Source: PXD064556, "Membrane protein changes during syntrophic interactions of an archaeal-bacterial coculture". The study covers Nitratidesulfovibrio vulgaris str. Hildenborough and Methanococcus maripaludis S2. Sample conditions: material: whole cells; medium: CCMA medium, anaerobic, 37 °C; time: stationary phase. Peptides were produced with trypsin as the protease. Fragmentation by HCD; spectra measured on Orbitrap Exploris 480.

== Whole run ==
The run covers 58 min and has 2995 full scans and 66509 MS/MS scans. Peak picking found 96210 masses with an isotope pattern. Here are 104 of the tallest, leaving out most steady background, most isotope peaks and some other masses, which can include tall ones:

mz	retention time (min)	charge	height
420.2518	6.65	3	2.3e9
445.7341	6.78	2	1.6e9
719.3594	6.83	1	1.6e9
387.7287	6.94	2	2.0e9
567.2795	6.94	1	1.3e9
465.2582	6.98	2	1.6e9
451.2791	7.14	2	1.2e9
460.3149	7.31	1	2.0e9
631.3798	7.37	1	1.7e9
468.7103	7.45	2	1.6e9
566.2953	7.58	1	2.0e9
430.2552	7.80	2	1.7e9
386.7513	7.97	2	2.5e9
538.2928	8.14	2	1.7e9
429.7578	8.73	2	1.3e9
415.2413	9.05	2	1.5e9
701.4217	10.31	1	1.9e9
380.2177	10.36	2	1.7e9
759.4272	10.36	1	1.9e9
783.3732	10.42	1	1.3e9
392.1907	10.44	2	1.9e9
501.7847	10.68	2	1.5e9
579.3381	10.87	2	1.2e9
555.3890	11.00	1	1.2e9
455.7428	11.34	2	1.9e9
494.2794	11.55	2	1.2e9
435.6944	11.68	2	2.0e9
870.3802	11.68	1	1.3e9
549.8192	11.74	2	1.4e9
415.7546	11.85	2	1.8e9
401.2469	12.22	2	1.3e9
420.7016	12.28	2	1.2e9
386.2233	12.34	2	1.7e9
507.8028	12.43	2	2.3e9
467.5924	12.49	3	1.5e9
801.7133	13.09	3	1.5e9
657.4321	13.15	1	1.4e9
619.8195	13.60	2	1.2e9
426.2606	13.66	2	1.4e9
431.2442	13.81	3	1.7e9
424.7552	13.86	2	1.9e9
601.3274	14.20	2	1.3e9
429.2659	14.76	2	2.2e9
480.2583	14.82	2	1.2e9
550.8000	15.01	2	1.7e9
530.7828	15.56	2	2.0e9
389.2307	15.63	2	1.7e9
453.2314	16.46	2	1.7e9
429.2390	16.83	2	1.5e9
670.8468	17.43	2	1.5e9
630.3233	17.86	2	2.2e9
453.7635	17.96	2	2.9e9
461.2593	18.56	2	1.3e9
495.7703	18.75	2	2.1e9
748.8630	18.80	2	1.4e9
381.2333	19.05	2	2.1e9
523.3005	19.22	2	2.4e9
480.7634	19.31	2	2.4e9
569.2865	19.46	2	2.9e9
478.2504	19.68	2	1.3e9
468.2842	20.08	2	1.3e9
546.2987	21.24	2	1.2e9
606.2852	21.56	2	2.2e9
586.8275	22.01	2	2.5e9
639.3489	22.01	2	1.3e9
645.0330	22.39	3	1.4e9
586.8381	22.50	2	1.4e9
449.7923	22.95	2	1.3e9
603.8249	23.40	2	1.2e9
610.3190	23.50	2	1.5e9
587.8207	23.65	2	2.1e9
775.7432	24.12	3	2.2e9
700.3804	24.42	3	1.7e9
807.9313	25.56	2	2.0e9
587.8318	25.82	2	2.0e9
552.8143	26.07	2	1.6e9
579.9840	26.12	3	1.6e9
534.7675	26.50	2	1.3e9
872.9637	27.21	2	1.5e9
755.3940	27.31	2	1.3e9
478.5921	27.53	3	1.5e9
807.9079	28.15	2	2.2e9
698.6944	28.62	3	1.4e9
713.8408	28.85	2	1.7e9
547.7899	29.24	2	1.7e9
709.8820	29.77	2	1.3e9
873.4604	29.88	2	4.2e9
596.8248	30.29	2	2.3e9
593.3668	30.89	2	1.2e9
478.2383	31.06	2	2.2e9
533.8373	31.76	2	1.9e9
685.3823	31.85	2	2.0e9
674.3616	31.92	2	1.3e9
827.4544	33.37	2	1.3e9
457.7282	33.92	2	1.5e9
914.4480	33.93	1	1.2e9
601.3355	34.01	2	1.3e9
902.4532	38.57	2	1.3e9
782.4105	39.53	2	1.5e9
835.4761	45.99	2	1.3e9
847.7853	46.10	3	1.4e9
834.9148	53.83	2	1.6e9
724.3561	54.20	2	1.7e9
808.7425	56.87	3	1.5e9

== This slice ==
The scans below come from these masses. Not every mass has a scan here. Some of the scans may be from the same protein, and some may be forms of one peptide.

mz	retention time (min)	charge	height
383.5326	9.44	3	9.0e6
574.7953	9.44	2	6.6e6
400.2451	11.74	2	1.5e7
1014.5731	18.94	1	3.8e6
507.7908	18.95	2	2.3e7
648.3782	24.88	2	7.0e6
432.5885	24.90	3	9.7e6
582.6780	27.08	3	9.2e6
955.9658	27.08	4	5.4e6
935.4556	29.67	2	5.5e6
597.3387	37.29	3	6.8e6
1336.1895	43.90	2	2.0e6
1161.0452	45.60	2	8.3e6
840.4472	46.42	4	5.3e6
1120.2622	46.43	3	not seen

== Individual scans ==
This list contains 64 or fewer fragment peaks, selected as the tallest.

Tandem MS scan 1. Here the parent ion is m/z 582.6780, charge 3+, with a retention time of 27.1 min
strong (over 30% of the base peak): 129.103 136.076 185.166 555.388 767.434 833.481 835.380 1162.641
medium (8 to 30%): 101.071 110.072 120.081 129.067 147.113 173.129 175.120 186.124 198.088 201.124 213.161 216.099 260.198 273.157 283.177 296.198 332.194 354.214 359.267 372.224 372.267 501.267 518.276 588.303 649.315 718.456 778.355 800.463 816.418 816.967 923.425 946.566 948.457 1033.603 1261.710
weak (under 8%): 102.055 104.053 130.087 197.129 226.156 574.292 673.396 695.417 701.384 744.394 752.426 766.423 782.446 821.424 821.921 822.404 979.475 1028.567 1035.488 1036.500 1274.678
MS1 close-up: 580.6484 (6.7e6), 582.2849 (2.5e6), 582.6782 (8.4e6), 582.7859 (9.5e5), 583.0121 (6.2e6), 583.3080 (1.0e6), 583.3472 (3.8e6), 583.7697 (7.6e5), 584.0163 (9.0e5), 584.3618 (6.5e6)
First choice: LVSGKVESIDYPVVIK, probability 99%
Protein: Succinate-CoA ligase (ADP-forming), beta chain (sucC, Q6LY86, Methanococcus maripaludis)
Peak assignments: 185.166 -> a2 | 129.103 -> y1-H2O | 767.434 -> y14++ | 555.388 -> y5 | 833.481 -> y7 | 1162.641 -> y10 | 136.076 -> immonium Y | 213.161 -> b2 | 173.129 -> int(SI-CO) | 718.456 -> y6 | 1033.603 -> y9 | 1261.710 -> y11 | 372.224 -> int(VSGK) | 147.113 -> y1 | 273.157 -> int(SGK) | 296.198 -> int(PVV) | 260.198 -> y2 | 816.967 -> y15++ | 359.267 -> y3 | 800.463 -> b8 | 201.124 -> int(SI) | 946.566 -> y8 | 186.124 -> int(GK) | 130.087 -> y1-NH3 | 197.129 -> int(PV) | 102.055 -> immonium E | 1028.567 -> b10 | 695.417 -> b7-H2O | 782.446 -> b8-H2O
Apparently also in the isolation window: GASLGEMWNAK [z=2] - 129.067 -> b2 | 216.099 -> b3 | 332.194 -> y3 | 518.276 -> y4 | 649.315 -> y5 | 778.355 -> y6 | 835.380 -> y7

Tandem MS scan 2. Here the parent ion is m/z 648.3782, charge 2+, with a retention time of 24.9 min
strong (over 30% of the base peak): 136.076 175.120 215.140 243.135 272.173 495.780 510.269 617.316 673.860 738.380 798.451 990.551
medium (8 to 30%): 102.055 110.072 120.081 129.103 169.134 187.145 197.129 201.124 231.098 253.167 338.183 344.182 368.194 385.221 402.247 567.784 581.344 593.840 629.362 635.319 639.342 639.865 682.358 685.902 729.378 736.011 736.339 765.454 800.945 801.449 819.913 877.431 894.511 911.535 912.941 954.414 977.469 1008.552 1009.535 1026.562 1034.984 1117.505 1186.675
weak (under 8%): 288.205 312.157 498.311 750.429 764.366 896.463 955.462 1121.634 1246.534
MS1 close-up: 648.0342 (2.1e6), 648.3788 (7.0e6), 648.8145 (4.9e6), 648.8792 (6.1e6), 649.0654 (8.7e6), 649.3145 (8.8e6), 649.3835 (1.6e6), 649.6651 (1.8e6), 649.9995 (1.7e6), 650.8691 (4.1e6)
First choice: LRDLPGLEGGLR, probability 99%
Protein: Membrane protein, putative (DVU_0128, Q72FT5, Nitratidesulfovibrio vulgaris)
Peak assignments: 798.451 -> y8 | 175.120 -> y1 | 911.535 -> y9 | 1026.562 -> y10 | 385.221 -> b3 | 402.247 -> y4 | 894.511 -> b8 | 102.055 -> immonium E | 368.194 -> b3-NH3 | 639.865 -> parent-NH3++ | 1008.552 -> b10 | 253.167 -> b2-NH3 | 1009.535 -> y10-NH3 | 1121.634 -> b11 | 498.311 -> b4 | 288.205 -> y2

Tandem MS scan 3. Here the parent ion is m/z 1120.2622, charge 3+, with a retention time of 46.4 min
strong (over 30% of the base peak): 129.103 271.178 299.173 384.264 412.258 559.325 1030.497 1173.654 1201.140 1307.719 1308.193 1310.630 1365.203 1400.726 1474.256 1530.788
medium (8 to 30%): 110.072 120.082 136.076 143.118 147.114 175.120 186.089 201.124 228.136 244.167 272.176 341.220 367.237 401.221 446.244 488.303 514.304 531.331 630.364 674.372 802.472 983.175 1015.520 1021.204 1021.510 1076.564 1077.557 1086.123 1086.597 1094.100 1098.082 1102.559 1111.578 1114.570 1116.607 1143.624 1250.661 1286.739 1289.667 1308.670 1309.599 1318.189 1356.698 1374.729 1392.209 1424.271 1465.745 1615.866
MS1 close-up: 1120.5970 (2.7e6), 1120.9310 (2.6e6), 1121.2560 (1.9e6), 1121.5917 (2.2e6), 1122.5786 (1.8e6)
First choice: AGGILFADNVDDANEKIESLIGNTVKGELVEK, probability 99%
Protein: Succinate-CoA ligase (ADP-forming), beta chain (sucC, Q6LY86, Methanococcus maripaludis)
Peak assignments: 1400.726 -> y26++ | 1474.256 -> y27++ | 299.173 -> b4 | 271.178 -> a4 | 1365.203 -> y25++ | 1201.140 -> y22++ | 412.258 -> b5 | 129.103 -> y1-H2O | 384.264 -> a5 | 1173.654 -> y11 | 559.325 -> b6 | 1530.788 -> y28++ | 531.331 -> a6 | 1250.661 -> y23++ | 1114.570 -> parent-NH3+++ | 120.082 -> immonium F | 1143.624 -> y21++ | 1392.209 -> y26-NH3++ | 674.372 -> y6 | 147.114 -> y1 | 630.364 -> b7 | 186.089 -> b3 | 1286.739 -> y12 | 1465.745 -> y27-NH3++ | 488.303 -> y4 | 802.472 -> y7 | 1356.698 -> y25-NH3++ | 1615.866 -> y30++ | 228.136 -> int(GGI) | 201.124 -> int(SL) | 341.220 -> int(GGIL)

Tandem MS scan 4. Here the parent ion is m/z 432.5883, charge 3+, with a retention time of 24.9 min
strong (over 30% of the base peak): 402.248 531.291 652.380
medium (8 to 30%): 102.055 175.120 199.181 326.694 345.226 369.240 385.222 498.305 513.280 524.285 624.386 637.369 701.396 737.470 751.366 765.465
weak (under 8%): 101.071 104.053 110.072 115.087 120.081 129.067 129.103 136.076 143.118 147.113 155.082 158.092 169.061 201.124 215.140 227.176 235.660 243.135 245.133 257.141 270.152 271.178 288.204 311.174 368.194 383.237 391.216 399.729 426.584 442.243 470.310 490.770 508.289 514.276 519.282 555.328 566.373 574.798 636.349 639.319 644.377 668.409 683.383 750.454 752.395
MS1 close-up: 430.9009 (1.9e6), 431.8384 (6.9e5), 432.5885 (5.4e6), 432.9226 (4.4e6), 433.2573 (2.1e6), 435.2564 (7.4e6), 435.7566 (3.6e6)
The same neutral mass as scan 2, at another charge and at about the same time. Recurring here: that scan's b3, b4, y1, y2 and y4.
First choice: LRDLPGLEGGLR, probability 99%
Protein: Membrane protein, putative (DVU_0128, Q72FT5, Nitratidesulfovibrio vulgaris)
Peak assignments: 652.380 -> b6 | 531.291 -> y5 | 402.248 -> y4 | 498.305 -> b4 | 765.465 -> b7 | 175.120 -> y1 | 385.222 -> b3 | 737.470 -> a7 | 701.396 -> y7 | 513.280 -> y5-H2O | 102.055 -> immonium E | 345.226 -> y3 | 326.694 -> b6++ | 624.386 -> a6 | 644.377 -> y6 | 470.310 -> a4 | 399.729 -> y8++ | 391.216 -> y8-NH3++ | 215.140 -> int(LE-CO) | 288.204 -> y2 | 257.141 -> y5-H2O++ | 683.383 -> y7-H2O | 383.237 -> b7++ | 155.082 -> int(PG) | 158.092 -> y1-NH3 | 243.135 -> int(LE) | 271.178 -> y2-NH3 | 368.194 -> b3-NH3 | 426.584 -> parent-H2O+++

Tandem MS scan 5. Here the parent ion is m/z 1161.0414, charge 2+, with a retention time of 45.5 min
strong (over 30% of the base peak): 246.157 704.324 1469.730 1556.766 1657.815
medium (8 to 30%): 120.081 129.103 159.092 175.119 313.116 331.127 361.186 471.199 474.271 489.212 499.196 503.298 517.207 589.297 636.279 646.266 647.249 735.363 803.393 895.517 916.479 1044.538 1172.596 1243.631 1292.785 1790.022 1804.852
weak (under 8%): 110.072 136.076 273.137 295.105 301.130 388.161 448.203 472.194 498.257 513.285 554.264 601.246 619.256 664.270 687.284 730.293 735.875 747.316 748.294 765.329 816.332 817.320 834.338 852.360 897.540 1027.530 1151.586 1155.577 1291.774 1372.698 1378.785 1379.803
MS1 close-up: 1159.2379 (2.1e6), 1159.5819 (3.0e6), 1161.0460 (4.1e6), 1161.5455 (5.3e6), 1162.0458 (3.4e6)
First choice: ESNWFTSPEAQQLVDDIDAR, probability 99%
Protein: Membrane protein, putative (DVU_0128, Q72FT5, Nitratidesulfovibrio vulgaris)
Peak assignments: 1469.730 -> y13 | 1556.766 -> y14 | 1657.815 -> y15 | 704.324 -> y6 | 246.157 -> y2 | 803.393 -> y7 | 331.127 -> b3 | 517.207 -> b4 | 589.297 -> y5 | 489.212 -> a4 | 916.479 -> y8 | 1044.538 -> y9 | 1243.631 -> y11 | 499.196 -> b4-H2O | 1172.596 -> y10 | 159.092 -> immonium W | 361.186 -> y3 | 474.271 -> y4 | 120.081 -> immonium F | 175.119 -> y1 | 313.116 -> b3-H2O | 647.249 -> b5-NH3 | 735.363 -> y13++ | 636.279 -> a5 | 646.266 -> b5-H2O | 664.270 -> b5 | 748.294 -> b6-NH3 | 852.360 -> b7 | 747.316 -> b6-H2O | 448.203 -> int(NWF) | 301.130 -> int(NW) | 1155.577 -> y10-NH3 | 765.329 -> b6 | 388.161 -> int(SNW) | 273.137 -> int(NW-CO)

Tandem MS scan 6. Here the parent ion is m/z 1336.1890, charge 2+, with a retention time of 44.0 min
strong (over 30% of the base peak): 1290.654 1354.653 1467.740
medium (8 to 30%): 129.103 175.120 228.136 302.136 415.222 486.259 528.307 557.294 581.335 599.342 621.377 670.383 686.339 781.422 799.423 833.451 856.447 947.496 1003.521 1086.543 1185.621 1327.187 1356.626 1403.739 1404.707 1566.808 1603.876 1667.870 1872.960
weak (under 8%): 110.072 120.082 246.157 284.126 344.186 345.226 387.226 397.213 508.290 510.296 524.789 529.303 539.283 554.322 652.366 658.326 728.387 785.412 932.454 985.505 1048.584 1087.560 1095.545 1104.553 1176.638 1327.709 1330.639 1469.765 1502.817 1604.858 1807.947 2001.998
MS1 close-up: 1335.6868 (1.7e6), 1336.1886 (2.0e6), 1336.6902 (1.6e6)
First choice: no confident match

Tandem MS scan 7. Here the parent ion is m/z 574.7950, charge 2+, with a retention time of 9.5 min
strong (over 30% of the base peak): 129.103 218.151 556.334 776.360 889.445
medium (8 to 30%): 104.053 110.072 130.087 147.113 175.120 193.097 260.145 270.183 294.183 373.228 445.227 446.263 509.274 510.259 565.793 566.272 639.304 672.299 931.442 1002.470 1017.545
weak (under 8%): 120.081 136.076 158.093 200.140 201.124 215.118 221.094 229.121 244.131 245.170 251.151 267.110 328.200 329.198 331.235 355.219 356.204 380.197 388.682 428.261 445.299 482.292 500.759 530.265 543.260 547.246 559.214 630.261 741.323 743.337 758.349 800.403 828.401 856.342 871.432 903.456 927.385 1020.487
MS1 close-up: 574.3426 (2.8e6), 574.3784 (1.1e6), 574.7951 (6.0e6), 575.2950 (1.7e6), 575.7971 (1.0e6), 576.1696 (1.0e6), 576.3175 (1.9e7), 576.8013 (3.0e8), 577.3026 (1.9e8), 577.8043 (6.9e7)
First choice: MKLHEYEAK, probability 99%
Protein: Succinate-CoA ligase (ADP-forming), beta chain (sucC, Q6LY86, Methanococcus maripaludis)
Peak assignments: 129.103 -> y1-H2O | 889.445 -> y7 | 776.360 -> y6 | 218.151 -> y2 | 147.113 -> y1 | 639.304 -> y5 | 509.274 -> y8++ | 260.145 -> b2 | 510.259 -> y4 | 373.228 -> b3 | 931.442 -> b7 | 130.087 -> y1-NH3 | 104.053 -> immonium M | 445.227 -> y7++ | 110.072 -> immonium H | 565.793 -> parent-H2O++ | 1002.470 -> b8 | 1017.545 -> y8 | 388.682 -> y6++ | 251.151 -> int(LH) | 871.432 -> y7-H2O | 380.197 -> int(LHE) | 136.076 -> immonium Y | 355.219 -> b3-H2O | 559.214 -> int(HEYE) | 200.140 -> y2-H2O | 543.260 -> int(LHEY) | 758.349 -> y6-H2O | 356.204 -> b3-NH3 | 267.110 -> int(HE) | 201.124 -> y2-NH3 | 500.759 -> y8-NH3++

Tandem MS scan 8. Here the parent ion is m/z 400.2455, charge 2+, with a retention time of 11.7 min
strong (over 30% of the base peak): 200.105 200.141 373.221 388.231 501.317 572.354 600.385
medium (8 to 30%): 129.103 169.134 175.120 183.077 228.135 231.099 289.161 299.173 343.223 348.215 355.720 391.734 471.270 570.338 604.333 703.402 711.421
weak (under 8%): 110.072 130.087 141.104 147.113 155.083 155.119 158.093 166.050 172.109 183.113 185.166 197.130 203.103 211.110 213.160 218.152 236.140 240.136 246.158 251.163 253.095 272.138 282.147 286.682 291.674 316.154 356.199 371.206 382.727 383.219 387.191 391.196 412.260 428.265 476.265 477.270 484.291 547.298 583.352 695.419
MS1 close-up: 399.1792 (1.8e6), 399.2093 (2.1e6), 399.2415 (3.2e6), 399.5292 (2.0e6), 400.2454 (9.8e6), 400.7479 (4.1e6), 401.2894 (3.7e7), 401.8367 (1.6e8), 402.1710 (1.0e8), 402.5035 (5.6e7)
First choice: AQVLVGGR, probability 99%
Protein: Succinate-CoA ligase (ADP-forming), beta chain (sucC, Q6LY86, Methanococcus maripaludis)
Peak assignments: 600.385 -> y6 | 501.317 -> y5 | 200.105 -> b2 | 200.141 -> int(QV-CO) | 388.231 -> y4 | 183.077 -> b2-NH3 | 299.173 -> b3 | 175.120 -> y1 | 289.161 -> y3 | 228.135 -> int(QV) | 711.421 -> y7-NH3 | 391.734 -> parent-NH3++ | 272.138 -> y3-NH3 | 213.160 -> int(VL) | 185.166 -> int(VL-CO) | 371.206 -> y4-NH3 | 172.109 -> a2 | 282.147 -> b3-NH3 | 158.093 -> y1-NH3 | 251.163 -> y5++ | 484.291 -> y5-NH3 | 412.260 -> b4 | 583.352 -> y6-NH3

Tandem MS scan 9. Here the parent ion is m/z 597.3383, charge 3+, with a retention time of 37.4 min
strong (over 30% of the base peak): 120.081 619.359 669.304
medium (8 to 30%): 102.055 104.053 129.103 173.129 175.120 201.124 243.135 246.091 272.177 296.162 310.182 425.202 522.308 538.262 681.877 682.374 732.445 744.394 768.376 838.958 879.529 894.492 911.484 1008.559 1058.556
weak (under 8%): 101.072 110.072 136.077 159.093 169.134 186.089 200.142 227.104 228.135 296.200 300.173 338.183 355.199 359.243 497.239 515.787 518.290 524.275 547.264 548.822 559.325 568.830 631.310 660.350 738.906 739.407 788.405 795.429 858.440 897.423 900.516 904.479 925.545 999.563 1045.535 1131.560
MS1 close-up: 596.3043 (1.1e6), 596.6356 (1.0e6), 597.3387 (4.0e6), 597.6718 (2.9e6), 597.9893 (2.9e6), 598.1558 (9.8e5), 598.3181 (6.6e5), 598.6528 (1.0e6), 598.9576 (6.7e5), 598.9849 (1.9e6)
First choice: LSLNPEKEFLPYLAR, probability 99%
Protein: Succinate-CoA ligase (ADP-forming), beta chain (sucC, Q6LY86, Methanococcus maripaludis)
Peak assignments: 619.359 -> y5 | 120.081 -> immonium F | 310.182 -> y5++ | 1058.556 -> b9 | 682.374 -> y11++ isotope | 201.124 -> b2 | 681.877 -> y11++ | 522.308 -> y4 | 911.484 -> b8 | 838.958 -> y14++ | 173.129 -> a2 | 744.394 -> int(PEKEFL) | 1008.559 -> y8 | 175.120 -> y1 | 732.445 -> y6 | 102.055 -> immonium E | 228.135 -> int(LN) | 359.243 -> y3 | 739.407 -> y12++ isotope | 738.906 -> y12++ | 355.199 -> int(PEK) | 631.310 -> int(PEKEF) | 296.200 -> b3-H2O | 200.142 -> int(LN-CO) | 136.077 -> immonium Y | 568.830 -> y9++ | 227.104 -> int(PE)

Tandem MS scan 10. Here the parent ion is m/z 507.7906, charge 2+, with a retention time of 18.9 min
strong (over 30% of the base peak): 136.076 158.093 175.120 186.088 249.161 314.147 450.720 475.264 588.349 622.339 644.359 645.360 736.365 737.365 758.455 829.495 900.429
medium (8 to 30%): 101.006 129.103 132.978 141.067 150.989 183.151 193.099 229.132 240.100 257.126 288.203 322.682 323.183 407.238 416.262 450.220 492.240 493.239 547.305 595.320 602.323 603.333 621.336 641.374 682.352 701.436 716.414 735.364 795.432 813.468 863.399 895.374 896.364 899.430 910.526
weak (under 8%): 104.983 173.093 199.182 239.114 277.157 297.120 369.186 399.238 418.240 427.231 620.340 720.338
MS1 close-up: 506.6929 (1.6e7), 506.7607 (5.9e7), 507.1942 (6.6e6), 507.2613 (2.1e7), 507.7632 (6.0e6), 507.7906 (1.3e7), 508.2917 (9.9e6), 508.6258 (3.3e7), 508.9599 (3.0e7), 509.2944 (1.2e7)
First choice: NAAGILGTAAR, probability 99%
Protein: Membrane protein, putative (DVU_0128, Q72FT5, Nitratidesulfovibrio vulgaris)
Peak assignments: 758.455 -> y8 | 588.349 -> y6 | 829.495 -> y9 | 475.264 -> y5 | 158.093 -> a2 | 186.088 -> b2 | 175.120 -> y1 | 314.147 -> b4 | 257.126 -> b3 | 701.436 -> y7 | 229.132 -> a3 | 240.100 -> b3-NH3 | 297.120 -> b4-NH3 | 427.231 -> b5 | 418.240 -> y4 | 399.238 -> a5 | 239.114 -> b3-H2O

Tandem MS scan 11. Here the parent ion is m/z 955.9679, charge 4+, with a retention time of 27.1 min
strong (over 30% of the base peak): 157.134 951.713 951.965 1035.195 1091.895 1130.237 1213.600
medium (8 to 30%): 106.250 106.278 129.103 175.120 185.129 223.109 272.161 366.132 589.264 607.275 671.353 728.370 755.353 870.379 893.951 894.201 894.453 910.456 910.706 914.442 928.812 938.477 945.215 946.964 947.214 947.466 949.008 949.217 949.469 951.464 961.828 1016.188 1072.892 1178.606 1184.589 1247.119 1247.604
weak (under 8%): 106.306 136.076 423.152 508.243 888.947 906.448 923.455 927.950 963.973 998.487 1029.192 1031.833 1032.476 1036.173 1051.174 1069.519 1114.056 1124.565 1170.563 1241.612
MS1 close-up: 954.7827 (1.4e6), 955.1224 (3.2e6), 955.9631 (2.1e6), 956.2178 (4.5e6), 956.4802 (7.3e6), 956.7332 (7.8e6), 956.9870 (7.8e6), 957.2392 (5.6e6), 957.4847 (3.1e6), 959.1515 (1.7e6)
First choice: no peptide assigned

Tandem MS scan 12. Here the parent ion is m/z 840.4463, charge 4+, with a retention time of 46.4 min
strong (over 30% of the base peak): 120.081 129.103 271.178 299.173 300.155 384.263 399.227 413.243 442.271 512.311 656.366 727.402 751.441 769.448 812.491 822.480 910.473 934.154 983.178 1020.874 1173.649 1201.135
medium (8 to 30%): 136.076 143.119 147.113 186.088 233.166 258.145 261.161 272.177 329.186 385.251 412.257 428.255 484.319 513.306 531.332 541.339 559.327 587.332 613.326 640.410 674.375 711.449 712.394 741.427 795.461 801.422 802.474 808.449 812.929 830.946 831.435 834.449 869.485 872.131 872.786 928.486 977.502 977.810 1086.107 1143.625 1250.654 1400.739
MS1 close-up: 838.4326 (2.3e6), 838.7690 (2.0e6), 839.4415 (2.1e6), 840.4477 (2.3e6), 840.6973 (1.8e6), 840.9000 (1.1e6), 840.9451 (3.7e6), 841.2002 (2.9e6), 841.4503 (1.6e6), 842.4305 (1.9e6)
Same neutral mass as scan 3, in a different charge state and at about the same time. Recurring here: scan 3's y1, y6, y7, y11, y21++, y22++, y23++ and y26++.
First choice: AGGILFADNVDDANEKIESLIGNTVKGELVEK, probability 90%
Protein: Succinate-CoA ligase (ADP-forming), beta chain (sucC, Q6LY86, Methanococcus maripaludis)
Peak assignments: 271.178 -> a4 | 299.173 -> b4 | 983.178 -> y27+++ | 934.154 -> y26+++ | 1201.135 -> y22++ | 129.103 -> y1-H2O | 910.473 -> y25+++ | 384.263 -> a5 | 120.081 -> immonium F | 300.155 -> int(GEL) | 399.227 -> int(GELV) | 1020.874 -> y28+++ | 1173.649 -> y11 | 442.271 -> y8-H2O++ | 656.366 -> y6-H2O | 412.257 -> b5 | 872.131 -> y24+++ | 186.088 -> b3 | 147.113 -> y1 | 674.375 -> y6 | 1086.107 -> y20++ | 587.332 -> y11++ | 1143.625 -> y21++ | 808.449 -> y15++ | 802.474 -> y7 | 559.327 -> b6 | 428.255 -> int(KGEL) | 258.145 -> y2-H2O | 531.332 -> a6 | 1250.654 -> y23++ | 1400.739 -> y26++

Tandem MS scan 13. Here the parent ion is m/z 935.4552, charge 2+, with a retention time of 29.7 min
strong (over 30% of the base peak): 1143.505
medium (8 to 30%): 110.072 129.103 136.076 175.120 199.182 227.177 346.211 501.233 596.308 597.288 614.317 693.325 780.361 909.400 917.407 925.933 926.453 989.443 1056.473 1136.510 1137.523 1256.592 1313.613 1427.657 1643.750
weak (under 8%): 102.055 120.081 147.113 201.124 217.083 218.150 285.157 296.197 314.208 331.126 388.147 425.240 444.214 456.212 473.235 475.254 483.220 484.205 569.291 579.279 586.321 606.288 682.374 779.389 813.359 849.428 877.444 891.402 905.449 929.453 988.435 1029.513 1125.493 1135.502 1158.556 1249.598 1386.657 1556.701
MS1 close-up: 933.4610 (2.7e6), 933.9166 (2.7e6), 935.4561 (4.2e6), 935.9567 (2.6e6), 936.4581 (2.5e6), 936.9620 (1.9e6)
First choice: ILSENGISFESSMEGAAK, probability 99%
Protein: Succinate-CoA ligase (ADP-forming), beta chain (sucC, Q6LY86, Methanococcus maripaludis)
Peak assignments: 1143.505 -> y11 | 199.182 -> a2 | 1056.473 -> y10 | 129.103 -> y1-H2O | 780.361 -> y8 | 1313.613 -> y13 | 909.400 -> y9 | 227.177 -> b2 | 1427.657 -> y14 | 1256.592 -> y12 | 926.453 -> parent-H2O++ | 597.288 -> b6-NH3 | 346.211 -> y4 | 614.317 -> b6 | 596.308 -> b6-H2O | 693.325 -> y7 | 475.254 -> y5 | 314.208 -> b3 | 388.147 -> int(SENG) | 201.124 -> y2-NH3 | 120.081 -> immonium F | 147.113 -> y1 | 1125.493 -> y11-H2O | 331.126 -> int(SEN) | 218.150 -> y2 | 891.402 -> y9-H2O | 285.157 -> int(NGI) | 586.321 -> a6 | 296.197 -> b3-H2O | 425.240 -> b4-H2O | 813.359 -> y16-H2O++ | 102.055 -> immonium E | 1556.701 -> y15 | 444.214 -> int(LSEN) | 217.083 -> int(SE)

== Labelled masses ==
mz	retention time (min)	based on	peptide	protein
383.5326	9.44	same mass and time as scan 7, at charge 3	MKLHEYEAK	sucC
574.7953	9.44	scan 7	MKLHEYEAK	sucC
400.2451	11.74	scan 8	AQVLVGGR	sucC
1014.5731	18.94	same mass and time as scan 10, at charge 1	NAAGILGTAAR	Membrane protein, putative (Q72FT5)
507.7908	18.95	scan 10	NAAGILGTAAR	Membrane protein, putative (Q72FT5)
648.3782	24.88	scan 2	LRDLPGLEGGLR	Membrane protein, putative (Q72FT5)
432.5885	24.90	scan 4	LRDLPGLEGGLR	Membrane protein, putative (Q72FT5)
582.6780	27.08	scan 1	LVSGKVESIDYPVVIK	sucC
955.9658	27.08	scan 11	unknown	-
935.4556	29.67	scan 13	ILSENGISFESSMEGAAK	sucC
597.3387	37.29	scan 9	LSLNPEKEFLPYLAR	sucC
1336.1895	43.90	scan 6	unknown	-
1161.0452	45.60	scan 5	ESNWFTSPEAQQLVDDIDAR	Membrane protein, putative (Q72FT5)
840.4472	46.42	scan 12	AGGILFADNVDDANEKIESLIGNTVKGELVEK	sucC
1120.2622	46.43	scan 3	AGGILFADNVDDANEKIESLIGNTVKGELVEK	sucC

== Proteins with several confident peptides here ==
- Scans 1, 3, 7, 8, 9, 12 and 13: 6 peptides of Succinate-CoA ligase (ADP-forming), beta chain (sucC, Q6LY86, Methanococcus maripaludis). These scans cover residues 1-9, 24-47, 50-81, 133-147 and 337-354 of its 362 residues.
- Scans 2, 4, 5 and 10: 3 peptides of Membrane protein, putative (DVU_0128, Q72FT5, Nitratidesulfovibrio vulgaris). These scans cover residues 90-121 and 126-136 of its 352 residues.